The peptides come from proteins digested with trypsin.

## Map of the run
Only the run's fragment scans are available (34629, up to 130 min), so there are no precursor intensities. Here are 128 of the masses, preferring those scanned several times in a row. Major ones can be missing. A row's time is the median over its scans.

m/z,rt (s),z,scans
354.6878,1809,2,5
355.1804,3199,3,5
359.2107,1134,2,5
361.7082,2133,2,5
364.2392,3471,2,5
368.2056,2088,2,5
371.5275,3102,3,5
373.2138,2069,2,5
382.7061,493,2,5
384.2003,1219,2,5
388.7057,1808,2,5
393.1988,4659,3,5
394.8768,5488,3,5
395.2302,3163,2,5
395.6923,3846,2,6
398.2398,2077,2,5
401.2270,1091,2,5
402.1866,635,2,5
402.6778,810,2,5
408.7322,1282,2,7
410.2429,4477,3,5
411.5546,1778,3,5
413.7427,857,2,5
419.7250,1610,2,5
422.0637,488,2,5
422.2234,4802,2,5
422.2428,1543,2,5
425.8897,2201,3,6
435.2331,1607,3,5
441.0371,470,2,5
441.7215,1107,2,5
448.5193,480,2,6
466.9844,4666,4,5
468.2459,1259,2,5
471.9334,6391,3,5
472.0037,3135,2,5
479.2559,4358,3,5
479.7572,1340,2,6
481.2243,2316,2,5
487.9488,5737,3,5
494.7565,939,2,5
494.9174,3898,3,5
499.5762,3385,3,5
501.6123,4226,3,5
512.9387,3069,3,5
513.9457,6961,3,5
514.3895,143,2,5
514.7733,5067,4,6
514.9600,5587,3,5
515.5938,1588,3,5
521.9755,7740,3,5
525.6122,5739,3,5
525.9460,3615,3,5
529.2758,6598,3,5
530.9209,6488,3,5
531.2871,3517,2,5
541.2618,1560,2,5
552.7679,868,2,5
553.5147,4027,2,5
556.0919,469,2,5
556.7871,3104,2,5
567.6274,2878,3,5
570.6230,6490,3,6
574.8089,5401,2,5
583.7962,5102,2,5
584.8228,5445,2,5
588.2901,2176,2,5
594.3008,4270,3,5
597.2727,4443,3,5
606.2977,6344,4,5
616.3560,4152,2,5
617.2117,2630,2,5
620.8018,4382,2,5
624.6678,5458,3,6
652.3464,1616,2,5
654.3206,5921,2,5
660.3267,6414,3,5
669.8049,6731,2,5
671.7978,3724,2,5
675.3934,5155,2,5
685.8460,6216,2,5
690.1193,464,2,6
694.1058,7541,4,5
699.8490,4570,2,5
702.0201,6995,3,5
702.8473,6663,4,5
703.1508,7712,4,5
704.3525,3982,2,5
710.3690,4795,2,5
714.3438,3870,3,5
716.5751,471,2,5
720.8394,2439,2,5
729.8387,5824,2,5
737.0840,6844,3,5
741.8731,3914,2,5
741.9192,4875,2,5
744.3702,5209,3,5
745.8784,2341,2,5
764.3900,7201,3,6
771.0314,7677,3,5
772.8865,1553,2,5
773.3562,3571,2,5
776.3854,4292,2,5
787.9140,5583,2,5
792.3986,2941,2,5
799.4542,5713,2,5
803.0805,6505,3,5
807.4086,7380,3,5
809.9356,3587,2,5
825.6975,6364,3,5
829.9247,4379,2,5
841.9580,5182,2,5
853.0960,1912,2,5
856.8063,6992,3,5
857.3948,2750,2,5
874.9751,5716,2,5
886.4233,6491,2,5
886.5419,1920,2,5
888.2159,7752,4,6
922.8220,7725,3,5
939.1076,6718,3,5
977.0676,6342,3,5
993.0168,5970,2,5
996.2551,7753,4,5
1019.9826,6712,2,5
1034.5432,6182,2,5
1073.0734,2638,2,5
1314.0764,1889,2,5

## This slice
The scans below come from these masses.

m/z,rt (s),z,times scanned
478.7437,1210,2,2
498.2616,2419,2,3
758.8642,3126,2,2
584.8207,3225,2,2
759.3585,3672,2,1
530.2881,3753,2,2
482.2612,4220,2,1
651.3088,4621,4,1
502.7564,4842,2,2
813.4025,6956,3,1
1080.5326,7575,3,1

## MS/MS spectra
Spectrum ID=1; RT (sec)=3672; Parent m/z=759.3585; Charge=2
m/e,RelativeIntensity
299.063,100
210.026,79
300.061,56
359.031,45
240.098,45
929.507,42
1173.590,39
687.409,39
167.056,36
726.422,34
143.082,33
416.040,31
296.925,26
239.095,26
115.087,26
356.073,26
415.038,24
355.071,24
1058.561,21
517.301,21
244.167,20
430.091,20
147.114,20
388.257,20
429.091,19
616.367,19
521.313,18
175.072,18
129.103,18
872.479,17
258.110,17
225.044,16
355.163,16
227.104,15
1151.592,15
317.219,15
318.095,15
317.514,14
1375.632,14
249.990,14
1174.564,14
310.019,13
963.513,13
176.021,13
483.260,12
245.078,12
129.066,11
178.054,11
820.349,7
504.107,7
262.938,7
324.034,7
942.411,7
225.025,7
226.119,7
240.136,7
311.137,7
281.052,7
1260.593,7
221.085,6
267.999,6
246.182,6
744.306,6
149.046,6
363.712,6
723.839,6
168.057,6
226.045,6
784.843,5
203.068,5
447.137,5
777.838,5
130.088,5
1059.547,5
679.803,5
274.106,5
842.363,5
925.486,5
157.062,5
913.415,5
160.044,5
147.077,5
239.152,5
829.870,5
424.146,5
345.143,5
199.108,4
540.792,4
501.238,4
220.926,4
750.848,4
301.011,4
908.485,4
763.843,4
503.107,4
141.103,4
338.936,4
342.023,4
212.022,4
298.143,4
Leading candidate: AAN[Deamidated]SDEGNAAVEAAVK (confidence 99%)
Peak labels:
* 240.10 = b3-H2O
* 929.51 = y10
* 1173.59 = y12
* 687.41 = y7
* 143.08 = b2
* 115.09 = a2
* 1058.56 = y11
* 517.30 = y5
* 147.11 = y1
* 388.26 = y4
* 616.37 = y6
* 129.10 = y1-H2O
* 872.48 = y9
* 258.11 = b3
* 317.22 = y3
* 318.10 = int(N[Deamidated]SD)
* 1375.63 = y14
* 1260.59 = y13
* 246.18 = y2
* 723.84 = y15(2+)
* 447.14 = int(N[Deamidated]SDE)
* 130.09 = y1-NH3
* 679.80 = y14-NH3(2+)
* 274.11 = int(AN[Deamidated]S)
* 345.14 = b4
* 750.85 = precursor-NH3(2+)

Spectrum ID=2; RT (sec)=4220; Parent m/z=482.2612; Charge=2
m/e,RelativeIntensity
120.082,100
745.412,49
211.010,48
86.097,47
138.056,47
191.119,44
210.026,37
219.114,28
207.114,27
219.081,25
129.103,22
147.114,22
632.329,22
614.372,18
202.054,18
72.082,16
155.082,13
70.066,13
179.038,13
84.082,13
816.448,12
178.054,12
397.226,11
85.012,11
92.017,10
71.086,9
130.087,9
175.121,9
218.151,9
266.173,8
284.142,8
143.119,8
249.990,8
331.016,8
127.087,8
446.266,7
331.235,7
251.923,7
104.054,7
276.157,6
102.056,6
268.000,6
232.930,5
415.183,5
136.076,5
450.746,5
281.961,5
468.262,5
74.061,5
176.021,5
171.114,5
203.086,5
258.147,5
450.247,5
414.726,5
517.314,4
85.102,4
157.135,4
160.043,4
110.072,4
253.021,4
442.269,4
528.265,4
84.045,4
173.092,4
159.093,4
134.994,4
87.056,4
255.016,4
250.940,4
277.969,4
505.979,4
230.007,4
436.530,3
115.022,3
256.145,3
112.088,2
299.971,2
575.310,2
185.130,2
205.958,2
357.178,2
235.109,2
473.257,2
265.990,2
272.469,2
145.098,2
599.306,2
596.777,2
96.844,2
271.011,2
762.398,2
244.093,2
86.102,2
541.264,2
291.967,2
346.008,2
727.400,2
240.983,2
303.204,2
Leading candidate: FALGEGIEK (confidence 99%)
Peak labels:
* 120.08 = immonium F
* 745.41 = y7
* 86.10 = immonium L/I
* 191.12 = a2
* 219.11 = b2
* 129.10 = y1-H2O
* 147.11 = y1
* 632.33 = y6
* 84.08 = immonium K-NH3
* 816.45 = y8
* 130.09 = y1-NH3
* 446.27 = y4
* 276.16 = y2
* 102.06 = immonium E
* 258.15 = y2-H2O
* 84.05 = immonium E-H2O
* 575.31 = y5
* 357.18 = int(LGEG)
* 473.26 = precursor-H2O(2+)
* 244.09 = int(GEG)
* 727.40 = y7-H2O

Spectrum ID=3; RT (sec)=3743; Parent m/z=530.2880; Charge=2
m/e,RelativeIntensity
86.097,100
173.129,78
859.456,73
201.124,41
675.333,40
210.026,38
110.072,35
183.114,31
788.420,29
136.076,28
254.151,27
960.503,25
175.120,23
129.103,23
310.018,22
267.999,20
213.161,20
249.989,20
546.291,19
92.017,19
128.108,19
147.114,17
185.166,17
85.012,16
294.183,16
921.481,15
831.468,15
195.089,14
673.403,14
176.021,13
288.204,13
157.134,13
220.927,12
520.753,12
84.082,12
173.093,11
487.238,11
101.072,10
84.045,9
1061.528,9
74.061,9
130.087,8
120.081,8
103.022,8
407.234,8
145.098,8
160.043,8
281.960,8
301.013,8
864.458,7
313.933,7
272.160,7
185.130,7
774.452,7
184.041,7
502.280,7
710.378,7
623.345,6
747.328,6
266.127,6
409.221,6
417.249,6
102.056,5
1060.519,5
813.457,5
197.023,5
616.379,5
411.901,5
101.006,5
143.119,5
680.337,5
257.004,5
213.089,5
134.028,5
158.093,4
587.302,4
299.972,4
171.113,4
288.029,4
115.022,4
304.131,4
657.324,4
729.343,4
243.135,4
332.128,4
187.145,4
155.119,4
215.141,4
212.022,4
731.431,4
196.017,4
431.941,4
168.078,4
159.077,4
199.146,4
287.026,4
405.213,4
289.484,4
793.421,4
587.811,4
Leading candidate: VTALEEEIR (confidence 99%)
Peak labels:
* 86.10 = immonium L/I
* 173.13 = a2
* 859.46 = y7
* 201.12 = b2
* 675.33 = y5
* 183.11 = b2-H2O
* 788.42 = y6
* 254.15 = b3-H2O
* 960.50 = y8
* 175.12 = y1
* 546.29 = y4
* 288.20 = y2
* 157.13 = int(AL-CO)
* 173.09 = int(TA)
* 84.05 = immonium E-H2O
* 74.06 = immonium T
* 145.10 = int(TA-CO)
* 272.16 = b3
* 185.13 = int(AL)
* 417.25 = y3
* 102.06 = immonium E
* 158.09 = y1-NH3
* 657.32 = y5-H2O
* 243.14 = int(LE)
* 215.14 = int(LE-CO)

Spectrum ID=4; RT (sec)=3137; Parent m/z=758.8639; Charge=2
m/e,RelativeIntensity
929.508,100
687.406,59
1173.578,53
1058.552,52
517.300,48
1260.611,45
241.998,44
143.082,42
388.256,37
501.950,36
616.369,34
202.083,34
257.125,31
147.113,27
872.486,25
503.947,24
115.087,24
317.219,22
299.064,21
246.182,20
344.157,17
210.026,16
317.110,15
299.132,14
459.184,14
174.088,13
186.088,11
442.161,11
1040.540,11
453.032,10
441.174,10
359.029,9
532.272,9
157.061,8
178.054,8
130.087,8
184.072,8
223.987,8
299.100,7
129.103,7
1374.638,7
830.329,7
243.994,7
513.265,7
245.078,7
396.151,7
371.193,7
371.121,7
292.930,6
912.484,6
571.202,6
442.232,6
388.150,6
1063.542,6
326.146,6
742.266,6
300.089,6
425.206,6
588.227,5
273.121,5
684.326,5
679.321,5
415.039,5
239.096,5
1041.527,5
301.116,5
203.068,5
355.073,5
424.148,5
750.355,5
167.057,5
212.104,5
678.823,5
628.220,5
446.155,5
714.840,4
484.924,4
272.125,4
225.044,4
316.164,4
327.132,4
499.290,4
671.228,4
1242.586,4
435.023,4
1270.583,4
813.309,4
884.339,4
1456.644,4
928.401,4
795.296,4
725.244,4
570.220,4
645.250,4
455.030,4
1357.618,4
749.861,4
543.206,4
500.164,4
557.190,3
Against scan 1, this peptide measures about 0.99 Da lighter. The peaks in common include scan 1's y5, y6, y7, y9, y10, y11, y12 and y13. Shifted by that mass: scan 1's b3 to 257.13, b4 to 344.16.
Leading candidate: AANSDEGNAAVEAAVK (confidence 99%)
Peak labels:
* 929.51 = y10
* 687.41 = y7
* 1173.58 = y12
* 1058.55 = y11
* 517.30 = y5
* 1260.61 = y13
* 143.08 = b2
* 388.26 = y4
* 616.37 = y6
* 202.08 = int(NS)
* 257.13 = b3
* 147.11 = y1
* 872.49 = y9
* 115.09 = a2
* 317.22 = y3
* 246.18 = y2
* 344.16 = b4
* 317.11 = int(NSD)
* 459.18 = b5
* 174.09 = int(NS-CO)
* 186.09 = int(AN)
* 442.16 = b5-NH3
* 1040.54 = y11-H2O
* 441.17 = b5-H2O
* 130.09 = y1-NH3
* 184.07 = int(NS-H2O)
* 299.10 = int(NSD-H2O)
* 129.10 = y1-H2O
* 830.33 = b9
* 245.08 = int(DE)
* 371.19 = int(AAVE)
* 912.48 = y10-NH3
* 571.20 = b6-NH3
* 388.15 = int(ANSD)
* 326.15 = b4-H2O
* 742.27 = b8-NH3
* 588.23 = b6
* 273.12 = int(ANS)
* 679.32 = y14-NH3(2+)
* 1041.53 = y11-NH3
* 301.12 = int(EGN)
* 203.07 = int(SD)
* 750.36 = precursor-NH3(2+)
* 678.82 = y14-H2O(2+)
* 628.22 = b7-NH3
* 446.16 = int(NSDE)
* 714.84 = y15-NH3(2+)
* 272.13 = int(EAA)
* 316.16 = a4
* 327.13 = b4-NH3
* 499.29 = y5-H2O
* 813.31 = b9-NH3
* 884.34 = b10-NH3
* 570.22 = b6-H2O
* 645.25 = b7
* 1357.62 = y14-NH3
* 749.86 = precursor-H2O(2+)

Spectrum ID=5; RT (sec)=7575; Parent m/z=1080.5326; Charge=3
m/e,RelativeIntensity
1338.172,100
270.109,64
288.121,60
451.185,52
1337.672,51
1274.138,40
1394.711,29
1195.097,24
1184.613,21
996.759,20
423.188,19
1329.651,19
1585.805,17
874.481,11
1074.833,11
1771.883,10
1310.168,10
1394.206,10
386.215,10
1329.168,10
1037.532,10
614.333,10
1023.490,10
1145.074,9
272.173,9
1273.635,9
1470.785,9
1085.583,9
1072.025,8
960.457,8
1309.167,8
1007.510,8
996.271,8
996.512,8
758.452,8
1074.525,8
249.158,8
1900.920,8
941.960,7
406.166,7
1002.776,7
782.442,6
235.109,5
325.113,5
Leading candidate: DTAYIGAGTVEFLQDADTGKFYFIEVNPR picked at isotope +2 (confidence 80%) / DTAYIGAGTVEFLQ[Deamidated]DADTGKFYFIEVNPR picked at isotope +1 (confidence 15%)
Deamidation and a 13C precursor both add about 1 Da.
Peak labels (top candidate):
* 1338.17 = y24(2+) M+1
* 270.11 = b3-H2O
* 288.12 = b3
* 451.19 = b4
* 1337.67 = y24(2+)
* 1274.14 = y22(2+) M+1
* 1394.71 = y25(2+) M+1
* 1184.61 = y9
* 423.19 = a4
* 1585.81 = y13
* 874.48 = y7
* 1771.88 = y15
* 1394.21 = y25(2+)
* 386.22 = y3
* 1329.17 = y24-NH3(2+)
* 1037.53 = y8
* 614.33 = y5
* 1145.07 = y19(2+)
* 272.17 = y2
* 1273.64 = y22(2+)
* 1470.79 = y12
* 1072.03 = y18-NH3(2+)
* 1309.17 = y23(2+)
* 941.96 = y16-NH3(2+)
* 235.11 = int(AY)

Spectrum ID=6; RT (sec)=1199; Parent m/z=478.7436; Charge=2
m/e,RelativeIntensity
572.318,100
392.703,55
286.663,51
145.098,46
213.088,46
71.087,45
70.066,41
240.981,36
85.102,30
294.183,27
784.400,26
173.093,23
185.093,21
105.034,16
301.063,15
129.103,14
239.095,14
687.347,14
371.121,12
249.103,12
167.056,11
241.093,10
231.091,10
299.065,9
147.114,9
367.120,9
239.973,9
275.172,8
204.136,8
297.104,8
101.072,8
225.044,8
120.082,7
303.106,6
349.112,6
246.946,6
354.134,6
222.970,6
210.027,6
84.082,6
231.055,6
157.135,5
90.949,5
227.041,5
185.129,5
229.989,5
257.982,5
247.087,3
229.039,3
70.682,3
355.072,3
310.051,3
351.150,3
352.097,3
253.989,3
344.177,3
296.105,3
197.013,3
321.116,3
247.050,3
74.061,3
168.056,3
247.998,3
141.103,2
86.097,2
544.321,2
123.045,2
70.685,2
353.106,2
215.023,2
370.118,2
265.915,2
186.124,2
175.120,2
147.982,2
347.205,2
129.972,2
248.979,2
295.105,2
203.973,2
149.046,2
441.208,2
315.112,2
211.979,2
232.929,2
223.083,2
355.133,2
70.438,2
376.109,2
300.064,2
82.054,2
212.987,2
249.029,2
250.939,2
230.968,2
Leading candidate: TAPDPQTAR (confidence 95%)
Peak labels:
* 572.32 = y5
* 392.70 = y7(2+)
* 286.66 = y5(2+)
* 145.10 = a2
* 70.07 = immonium P
* 784.40 = y7
* 173.09 = b2
* 687.35 = y6
* 101.07 = immonium Q
* 344.18 = y6(2+)
* 74.06 = a1
* 175.12 = y1
* 347.21 = y3

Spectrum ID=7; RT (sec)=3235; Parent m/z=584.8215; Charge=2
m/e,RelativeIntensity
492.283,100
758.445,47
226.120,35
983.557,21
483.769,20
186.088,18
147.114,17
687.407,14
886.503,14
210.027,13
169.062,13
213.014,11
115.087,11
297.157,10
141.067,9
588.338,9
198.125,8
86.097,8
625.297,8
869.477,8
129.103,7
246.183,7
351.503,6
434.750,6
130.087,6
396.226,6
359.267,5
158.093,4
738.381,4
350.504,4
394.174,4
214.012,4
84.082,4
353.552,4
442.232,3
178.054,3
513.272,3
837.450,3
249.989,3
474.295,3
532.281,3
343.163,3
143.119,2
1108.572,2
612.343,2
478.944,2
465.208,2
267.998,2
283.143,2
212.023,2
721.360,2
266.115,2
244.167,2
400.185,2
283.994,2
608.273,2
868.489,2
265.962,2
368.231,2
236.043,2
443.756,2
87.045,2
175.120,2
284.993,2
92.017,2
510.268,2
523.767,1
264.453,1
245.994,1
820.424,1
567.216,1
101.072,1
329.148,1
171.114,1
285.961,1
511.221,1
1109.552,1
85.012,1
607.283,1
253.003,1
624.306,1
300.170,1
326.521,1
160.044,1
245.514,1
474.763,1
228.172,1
Leading candidate: ANPQAVNDLVK (confidence 99%)
Peak labels:
* 492.28 = y9(2+)
* 758.45 = y7
* 226.12 = int(PQ)
* 983.56 = y9
* 483.77 = y9-NH3(2+)
* 186.09 = b2
* 147.11 = y1
* 687.41 = y6
* 886.50 = y8
* 169.06 = b2-NH3
* 297.16 = int(PQA)
* 588.34 = y5
* 198.13 = int(PQ-CO)
* 86.10 = immonium L/I
* 625.30 = int(PQAVND)
* 869.48 = y8-NH3
* 129.10 = y1-H2O
* 246.18 = y2
* 434.75 = y8-H2O(2+)
* 130.09 = y1-NH3
* 396.23 = int(PQAV)
* 359.27 = y3
* 158.09 = a2
* 394.17 = b4-NH3
* 84.08 = immonium K-NH3
* 442.23 = int(VNDL)
* 474.30 = y4
* 343.16 = int(NDL)
* 143.12 = int(AV-CO)
* 465.21 = b5-NH3
* 283.14 = b3
* 266.12 = b3-NH3
* 400.19 = int(AVND)
* 868.49 = y8-H2O
* 443.76 = y8(2+)
* 510.27 = int(PQAVN)
* 101.07 = immonium Q
* 329.15 = int(VND)
* 171.11 = int(AV)
* 228.17 = y2-H2O

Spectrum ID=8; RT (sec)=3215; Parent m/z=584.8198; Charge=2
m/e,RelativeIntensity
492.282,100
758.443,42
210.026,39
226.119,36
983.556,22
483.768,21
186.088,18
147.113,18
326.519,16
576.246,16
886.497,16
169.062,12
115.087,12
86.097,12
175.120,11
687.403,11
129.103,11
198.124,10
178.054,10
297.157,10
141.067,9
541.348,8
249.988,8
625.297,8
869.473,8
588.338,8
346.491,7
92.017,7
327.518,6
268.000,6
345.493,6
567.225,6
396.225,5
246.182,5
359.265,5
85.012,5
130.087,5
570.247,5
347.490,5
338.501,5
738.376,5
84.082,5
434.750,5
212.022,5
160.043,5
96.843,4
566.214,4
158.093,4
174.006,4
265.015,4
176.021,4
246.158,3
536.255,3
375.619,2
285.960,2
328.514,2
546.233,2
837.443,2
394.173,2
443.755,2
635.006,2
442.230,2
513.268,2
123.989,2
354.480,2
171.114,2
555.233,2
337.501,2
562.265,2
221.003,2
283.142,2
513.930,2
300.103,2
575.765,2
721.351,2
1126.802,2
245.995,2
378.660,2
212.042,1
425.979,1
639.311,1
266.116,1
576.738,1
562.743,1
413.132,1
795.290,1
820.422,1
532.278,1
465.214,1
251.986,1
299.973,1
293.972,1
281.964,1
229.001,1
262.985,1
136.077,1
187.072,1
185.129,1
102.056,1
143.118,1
The same precursor as scan 7 and at about the same time. The peaks in common include that scan's y3, y5, y6, y7, y8, y8(2+), y9 and y9(2+).
Leading candidate: ANPQAVNDLVK (confidence 99%)
Peak labels:
* 492.28 = y9(2+)
* 758.44 = y7
* 226.12 = int(PQ)
* 983.56 = y9
* 483.77 = y9-NH3(2+)
* 186.09 = b2
* 147.11 = y1
* 886.50 = y8
* 169.06 = b2-NH3
* 86.10 = immonium L/I
* 687.40 = y6
* 129.10 = y1-H2O
* 198.12 = int(PQ-CO)
* 297.16 = int(PQA)
* 625.30 = int(PQAVND)
* 869.47 = y8-NH3
* 588.34 = y5
* 396.23 = int(PQAV)
* 246.18 = y2
* 359.27 = y3
* 130.09 = y1-NH3
* 84.08 = immonium K-NH3
* 434.75 = y8-H2O(2+)
* 158.09 = a2
* 394.17 = b4-NH3
* 443.76 = y8(2+)
* 442.23 = int(VNDL)
* 171.11 = int(AV)
* 283.14 = b3
* 266.12 = b3-NH3
* 465.21 = b5-NH3
* 143.12 = int(AV-CO)

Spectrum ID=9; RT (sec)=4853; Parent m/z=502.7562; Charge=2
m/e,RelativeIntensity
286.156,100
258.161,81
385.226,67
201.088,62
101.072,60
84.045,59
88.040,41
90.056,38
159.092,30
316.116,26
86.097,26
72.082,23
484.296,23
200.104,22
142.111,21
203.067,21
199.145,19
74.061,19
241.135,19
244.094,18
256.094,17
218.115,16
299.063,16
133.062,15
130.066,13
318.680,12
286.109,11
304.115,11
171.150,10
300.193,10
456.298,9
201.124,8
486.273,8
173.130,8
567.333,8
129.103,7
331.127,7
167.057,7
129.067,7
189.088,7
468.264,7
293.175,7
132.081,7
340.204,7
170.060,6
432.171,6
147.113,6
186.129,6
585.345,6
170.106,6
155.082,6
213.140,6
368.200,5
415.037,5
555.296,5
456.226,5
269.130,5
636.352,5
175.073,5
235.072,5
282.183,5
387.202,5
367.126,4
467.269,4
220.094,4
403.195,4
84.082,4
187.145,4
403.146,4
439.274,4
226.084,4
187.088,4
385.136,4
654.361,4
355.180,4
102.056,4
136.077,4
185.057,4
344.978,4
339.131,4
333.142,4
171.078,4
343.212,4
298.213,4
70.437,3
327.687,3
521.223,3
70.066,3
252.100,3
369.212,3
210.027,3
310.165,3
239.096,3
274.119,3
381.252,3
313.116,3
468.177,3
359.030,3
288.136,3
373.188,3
Leading candidate: WVVVTSDQA (confidence 99%)
Peak labels:
* 286.16 = b2
* 258.16 = a2
* 385.23 = b3
* 201.09 = y2-NH3
* 101.07 = immonium Q
* 84.05 = immonium Q-NH3
* 88.04 = immonium D
* 90.06 = y1
* 159.09 = immonium W
* 316.12 = y3-NH3
* 72.08 = immonium V
* 484.30 = b4
* 200.10 = y2-H2O
* 74.06 = immonium T
* 218.12 = y2
* 304.12 = int(TSD)
* 300.19 = int(VVT)
* 456.30 = a4
* 567.33 = b5-H2O
* 331.13 = int(SDQ)
* 585.35 = b5
* 282.18 = int(VVT-H2O)
* 403.15 = y4-NH3
* 654.36 = b6-H2O
* 333.14 = y3
* 298.21 = int(VVV)
* 521.22 = y5
* 313.12 = int(SDQ-H2O)

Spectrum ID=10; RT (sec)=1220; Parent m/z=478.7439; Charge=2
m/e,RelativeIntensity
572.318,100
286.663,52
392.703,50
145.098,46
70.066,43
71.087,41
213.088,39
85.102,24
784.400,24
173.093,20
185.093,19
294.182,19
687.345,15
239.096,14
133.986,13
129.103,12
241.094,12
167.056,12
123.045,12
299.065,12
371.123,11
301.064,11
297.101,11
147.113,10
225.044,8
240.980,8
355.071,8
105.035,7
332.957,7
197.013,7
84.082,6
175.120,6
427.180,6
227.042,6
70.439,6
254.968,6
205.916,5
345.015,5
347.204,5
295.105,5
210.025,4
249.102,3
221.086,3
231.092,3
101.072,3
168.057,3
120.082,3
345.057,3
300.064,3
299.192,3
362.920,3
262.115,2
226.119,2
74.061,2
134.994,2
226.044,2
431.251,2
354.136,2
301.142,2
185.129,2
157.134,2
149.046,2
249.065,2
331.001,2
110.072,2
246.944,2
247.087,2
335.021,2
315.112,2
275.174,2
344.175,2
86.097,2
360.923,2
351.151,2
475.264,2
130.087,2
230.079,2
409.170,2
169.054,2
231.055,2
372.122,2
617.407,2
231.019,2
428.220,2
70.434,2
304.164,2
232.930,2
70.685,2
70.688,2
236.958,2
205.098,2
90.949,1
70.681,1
The same precursor as scan 6 and at about the same time. The peaks in common include scan 6's y1, y3, y5, y5(2+), y6, y6(2+), y7 and y7(2+).
Leading candidate: TAPDPQTAR (confidence 99%)
Peak labels:
* 572.32 = y5
* 286.66 = y5(2+)
* 392.70 = y7(2+)
* 145.10 = a2
* 70.07 = immonium P
* 213.09 = int(PD)
* 784.40 = y7
* 173.09 = b2
* 185.09 = int(PD-CO)
* 687.35 = y6
* 175.12 = y1
* 347.20 = y3
* 101.07 = immonium Q
* 226.12 = int(PQ)
* 74.06 = a1
* 344.18 = y6(2+)
* 475.26 = y4
* 428.22 = y8(2+)

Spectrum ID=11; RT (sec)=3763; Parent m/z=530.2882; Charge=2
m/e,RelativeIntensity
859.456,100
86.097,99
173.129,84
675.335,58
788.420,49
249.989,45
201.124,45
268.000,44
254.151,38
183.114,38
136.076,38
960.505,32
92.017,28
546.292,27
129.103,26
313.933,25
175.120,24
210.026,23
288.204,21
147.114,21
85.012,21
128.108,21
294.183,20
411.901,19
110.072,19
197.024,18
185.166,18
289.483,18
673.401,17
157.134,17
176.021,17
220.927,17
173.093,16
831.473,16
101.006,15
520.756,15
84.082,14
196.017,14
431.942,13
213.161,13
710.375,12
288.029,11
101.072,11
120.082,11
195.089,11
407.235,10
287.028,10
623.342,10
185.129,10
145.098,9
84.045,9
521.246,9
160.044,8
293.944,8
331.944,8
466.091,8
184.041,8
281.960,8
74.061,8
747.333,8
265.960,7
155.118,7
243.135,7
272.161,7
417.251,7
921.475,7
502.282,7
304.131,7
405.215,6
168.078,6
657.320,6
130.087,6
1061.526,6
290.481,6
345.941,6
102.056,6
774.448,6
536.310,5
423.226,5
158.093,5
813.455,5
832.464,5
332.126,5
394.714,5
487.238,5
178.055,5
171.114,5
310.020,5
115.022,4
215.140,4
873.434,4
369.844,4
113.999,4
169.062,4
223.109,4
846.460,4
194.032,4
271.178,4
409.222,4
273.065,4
The same precursor as scan 3 and at about the same time. Shared peaks include that scan's y1, y2, y3, y4, y5, y6, y7 and y8.
Leading candidate: VTALEEEIR (confidence 99%)
Peak labels:
* 859.46 = y7
* 86.10 = immonium L/I
* 173.13 = a2
* 675.34 = y5
* 788.42 = y6
* 201.12 = b2
* 254.15 = b3-H2O
* 183.11 = b2-H2O
* 960.51 = y8
* 546.29 = y4
* 175.12 = y1
* 288.20 = y2
* 157.13 = int(AL-CO)
* 173.09 = int(TA)
* 185.13 = int(AL)
* 145.10 = int(TA-CO)
* 84.05 = immonium E-H2O
* 74.06 = immonium T
* 243.14 = int(LE)
* 272.16 = b3
* 417.25 = y3
* 657.32 = y5-H2O
* 102.06 = immonium E
* 158.09 = y1-NH3
* 394.71 = y6(2+)
* 215.14 = int(LE-CO)
* 271.18 = y2-NH3

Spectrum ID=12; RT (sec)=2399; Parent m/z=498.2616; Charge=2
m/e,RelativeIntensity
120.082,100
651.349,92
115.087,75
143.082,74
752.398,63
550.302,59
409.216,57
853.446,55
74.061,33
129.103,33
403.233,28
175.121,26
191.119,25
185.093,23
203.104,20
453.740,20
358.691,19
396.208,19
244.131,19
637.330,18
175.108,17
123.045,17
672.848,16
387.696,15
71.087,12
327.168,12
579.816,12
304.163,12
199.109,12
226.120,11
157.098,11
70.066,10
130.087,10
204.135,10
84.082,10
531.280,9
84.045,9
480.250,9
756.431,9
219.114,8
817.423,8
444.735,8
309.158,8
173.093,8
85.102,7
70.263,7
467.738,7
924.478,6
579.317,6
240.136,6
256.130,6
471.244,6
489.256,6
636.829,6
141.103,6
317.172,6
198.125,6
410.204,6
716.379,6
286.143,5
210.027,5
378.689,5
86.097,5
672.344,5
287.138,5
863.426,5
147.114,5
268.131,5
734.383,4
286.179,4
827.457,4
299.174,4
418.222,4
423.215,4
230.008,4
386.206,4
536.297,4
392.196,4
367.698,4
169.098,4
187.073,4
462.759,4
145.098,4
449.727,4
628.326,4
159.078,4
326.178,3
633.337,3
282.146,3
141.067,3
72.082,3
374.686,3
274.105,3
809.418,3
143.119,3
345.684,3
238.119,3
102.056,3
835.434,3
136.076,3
Leading candidate: AATTTFVER (confidence 99%)
Peak labels:
* 120.08 = immonium F
* 651.35 = y5
* 115.09 = a2
* 143.08 = b2
* 752.40 = y6
* 550.30 = y4
* 853.45 = y7
* 74.06 = immonium T
* 403.23 = y3
* 175.12 = y1
* 185.09 = int(TT-H2O)
* 203.10 = int(TT)
* 453.74 = y8-H2O(2+)
* 244.13 = b3
* 175.11 = int(TT-CO)
* 327.17 = b4-H2O
* 304.16 = y2
* 226.12 = b3-H2O
* 84.05 = immonium E-H2O
* 173.09 = int(AT)
* 924.48 = y8
* 489.26 = precursor-H2O(2+)
* 317.17 = y5-H2O(2+)
* 287.14 = y2-NH3
* 734.38 = y6-H2O
* 418.22 = y7-H2O(2+)
* 386.21 = y3-NH3
* 367.70 = y6-H2O(2+)
* 145.10 = int(AT-CO)
* 326.18 = y5(2+)
* 633.34 = y5-H2O
* 72.08 = immonium V
* 102.06 = immonium E
* 835.43 = y7-H2O

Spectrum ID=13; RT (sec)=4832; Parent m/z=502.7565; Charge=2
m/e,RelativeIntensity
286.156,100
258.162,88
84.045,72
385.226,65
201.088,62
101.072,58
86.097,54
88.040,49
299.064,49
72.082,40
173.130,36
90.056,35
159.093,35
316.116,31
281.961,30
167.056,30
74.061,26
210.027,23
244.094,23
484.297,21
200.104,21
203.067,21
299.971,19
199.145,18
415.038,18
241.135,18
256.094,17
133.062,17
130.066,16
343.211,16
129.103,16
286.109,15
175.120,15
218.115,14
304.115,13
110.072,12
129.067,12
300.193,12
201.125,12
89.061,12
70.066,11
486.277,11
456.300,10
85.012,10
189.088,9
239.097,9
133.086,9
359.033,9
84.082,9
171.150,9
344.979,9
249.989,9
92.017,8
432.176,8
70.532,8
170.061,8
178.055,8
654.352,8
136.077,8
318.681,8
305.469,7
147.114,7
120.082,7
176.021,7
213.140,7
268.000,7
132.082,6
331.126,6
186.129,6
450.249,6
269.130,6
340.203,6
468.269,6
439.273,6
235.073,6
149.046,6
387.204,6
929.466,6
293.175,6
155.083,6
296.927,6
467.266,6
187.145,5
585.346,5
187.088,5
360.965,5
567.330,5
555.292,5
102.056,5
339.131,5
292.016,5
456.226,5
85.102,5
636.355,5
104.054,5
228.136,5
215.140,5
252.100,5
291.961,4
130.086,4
The same precursor as scan 9 and at about the same time. Shared peaks include that scan's b2, b3, b4, b5, y1 and y2.
Leading candidate: WVVVTSDQA (confidence 99%)
Peak labels:
* 286.16 = b2
* 258.16 = a2
* 84.05 = immonium Q-NH3
* 385.23 = b3
* 201.09 = y2-NH3
* 101.07 = immonium Q
* 88.04 = immonium D
* 72.08 = immonium V
* 90.06 = y1
* 159.09 = immonium W
* 316.12 = y3-NH3
* 74.06 = immonium T
* 484.30 = b4
* 200.10 = y2-H2O
* 286.11 = int(TSD-H2O)
* 218.12 = y2
* 304.12 = int(TSD)
* 300.19 = int(VVT)
* 456.30 = a4
* 432.18 = int(TSDQ)
* 331.13 = int(SDQ)
* 585.35 = b5
* 567.33 = b5-H2O

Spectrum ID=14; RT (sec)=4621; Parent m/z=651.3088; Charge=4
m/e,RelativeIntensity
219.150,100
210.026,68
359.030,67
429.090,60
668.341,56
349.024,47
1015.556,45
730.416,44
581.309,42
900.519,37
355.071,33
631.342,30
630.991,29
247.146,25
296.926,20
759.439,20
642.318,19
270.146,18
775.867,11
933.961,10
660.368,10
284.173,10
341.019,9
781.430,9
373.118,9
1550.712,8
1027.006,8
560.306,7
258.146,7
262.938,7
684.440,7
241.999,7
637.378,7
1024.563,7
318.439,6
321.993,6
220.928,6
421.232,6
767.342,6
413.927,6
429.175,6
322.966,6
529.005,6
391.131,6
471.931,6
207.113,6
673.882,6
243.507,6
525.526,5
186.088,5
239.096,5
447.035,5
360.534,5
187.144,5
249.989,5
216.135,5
Leading candidate: FVGDMSVTSKPAGAEDDNLSPAEHK (confidence 90%)
Peak labels:
* 219.15 = a2
* 668.34 = y6
* 581.31 = y5
* 247.15 = b2
* 775.87 = y15(2+)
* 933.96 = y18(2+)
* 284.17 = y2
* 781.43 = y7
* 1550.71 = y15
* 1027.01 = y20(2+)
* 767.34 = y15-NH3(2+)
* 391.13 = int(GDMS)
* 207.11 = y3(2+)
Probably mixed in: SSIDGLVAGQVEK (2+, m/z 651.85): y5 560.31, y7 730.42, y9 900.52, y10 1015.56

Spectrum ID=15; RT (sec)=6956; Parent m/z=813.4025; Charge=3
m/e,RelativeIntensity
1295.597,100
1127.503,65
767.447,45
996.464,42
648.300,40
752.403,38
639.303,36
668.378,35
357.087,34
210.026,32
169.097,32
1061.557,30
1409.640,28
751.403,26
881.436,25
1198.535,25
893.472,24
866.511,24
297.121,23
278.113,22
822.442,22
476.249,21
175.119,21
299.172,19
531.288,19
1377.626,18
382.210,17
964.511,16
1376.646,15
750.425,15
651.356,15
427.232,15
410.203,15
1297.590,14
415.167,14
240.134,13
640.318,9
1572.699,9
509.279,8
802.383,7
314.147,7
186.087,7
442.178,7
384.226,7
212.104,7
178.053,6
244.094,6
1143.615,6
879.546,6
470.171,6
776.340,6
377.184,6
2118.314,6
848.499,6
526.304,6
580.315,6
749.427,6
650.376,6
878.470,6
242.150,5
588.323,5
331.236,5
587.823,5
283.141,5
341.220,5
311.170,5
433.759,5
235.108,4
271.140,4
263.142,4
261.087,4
Leading candidate: QGQIVAAVVYNPAMDELYTAER (confidence 99%)
Peak labels:
* 1295.60 = y11
* 1127.50 = y9
* 767.45 = b8
* 996.46 = y8
* 648.30 = y11(2+)
* 752.40 = y6
* 639.30 = y5
* 668.38 = b7
* 169.10 = int(PA)
* 1409.64 = y12
* 881.44 = y7
* 1198.54 = y10
* 866.51 = b9
* 297.12 = b3-NH3
* 278.11 = int(YN)
* 476.25 = y4
* 175.12 = y1
* 299.17 = int(GQI)
* 750.43 = b8-NH3
* 651.36 = b7-NH3
* 427.23 = b4
* 410.20 = b4-NH3
* 415.17 = int(PAMD)
* 1572.70 = y13
* 509.28 = b5-NH3
* 314.15 = b3
* 186.09 = b2
* 212.10 = int(NP)
* 1143.62 = b11
* 377.18 = int(VYN)
* 848.50 = b9-H2O
* 526.30 = b5
* 580.32 = b6-NH3
* 749.43 = b8-H2O
* 242.15 = int(QI)
* 283.14 = int(NPA)
* 341.22 = int(QIV)
* 263.14 = int(VY)

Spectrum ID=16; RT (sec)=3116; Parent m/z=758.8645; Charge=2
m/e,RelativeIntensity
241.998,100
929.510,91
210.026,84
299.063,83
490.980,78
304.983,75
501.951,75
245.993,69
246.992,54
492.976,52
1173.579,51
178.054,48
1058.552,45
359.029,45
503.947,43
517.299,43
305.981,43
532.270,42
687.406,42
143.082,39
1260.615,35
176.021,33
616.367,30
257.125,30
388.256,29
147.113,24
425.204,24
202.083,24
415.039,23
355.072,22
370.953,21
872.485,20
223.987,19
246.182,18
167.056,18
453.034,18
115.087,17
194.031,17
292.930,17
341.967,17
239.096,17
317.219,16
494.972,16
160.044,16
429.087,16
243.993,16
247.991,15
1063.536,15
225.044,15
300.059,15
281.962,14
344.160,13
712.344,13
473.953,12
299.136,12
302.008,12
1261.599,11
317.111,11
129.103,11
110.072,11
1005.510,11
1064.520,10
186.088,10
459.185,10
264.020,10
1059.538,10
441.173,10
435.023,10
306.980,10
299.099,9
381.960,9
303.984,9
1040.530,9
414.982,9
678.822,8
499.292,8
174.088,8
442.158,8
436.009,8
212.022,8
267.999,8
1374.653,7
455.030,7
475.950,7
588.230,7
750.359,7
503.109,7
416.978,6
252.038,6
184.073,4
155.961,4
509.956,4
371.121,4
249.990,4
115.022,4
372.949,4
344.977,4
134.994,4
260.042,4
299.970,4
Same precursor as scan 4 and at about the same time. Recurring here: scan 4's y5, y6, y7, y9, y10, y11, y12 and y13.
Leading candidate: AANSDEGNAAVEAAVK (confidence 99%)
Peak labels:
* 929.51 = y10
* 1173.58 = y12
* 1058.55 = y11
* 517.30 = y5
* 687.41 = y7
* 143.08 = b2
* 1260.62 = y13
* 616.37 = y6
* 257.13 = b3
* 388.26 = y4
* 147.11 = y1
* 872.49 = y9
* 246.18 = y2
* 115.09 = a2
* 317.22 = y3
* 344.16 = b4
* 317.11 = int(NSD)
* 129.10 = y1-H2O
* 459.19 = b5
* 441.17 = b5-H2O
* 299.10 = int(NSD-H2O)
* 678.82 = y14-H2O(2+)
* 499.29 = y5-H2O
* 442.16 = b5-NH3
* 1374.65 = y14
* 588.23 = b6
* 750.36 = precursor-NH3(2+)

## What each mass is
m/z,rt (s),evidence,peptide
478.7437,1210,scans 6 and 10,TAPDPQTAR
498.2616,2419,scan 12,AATTTFVER
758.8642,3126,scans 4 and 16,AANSDEGNAAVEAAVK
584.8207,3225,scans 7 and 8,ANPQAVNDLVK
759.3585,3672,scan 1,AAN[Deamidated]SDEGNAAVEAAVK
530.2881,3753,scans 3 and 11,VTALEEEIR
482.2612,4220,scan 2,FALGEGIEK
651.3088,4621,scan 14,FVGDMSVTSKPAGAEDDNLSPAEHK
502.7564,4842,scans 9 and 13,WVVVTSDQA
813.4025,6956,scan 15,QGQIVAAVVYNPAMDELYTAER
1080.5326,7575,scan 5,DTAYIGAGTVEFLQDADTGKFYFIEVNPR picked at isotope +2 (uncertain)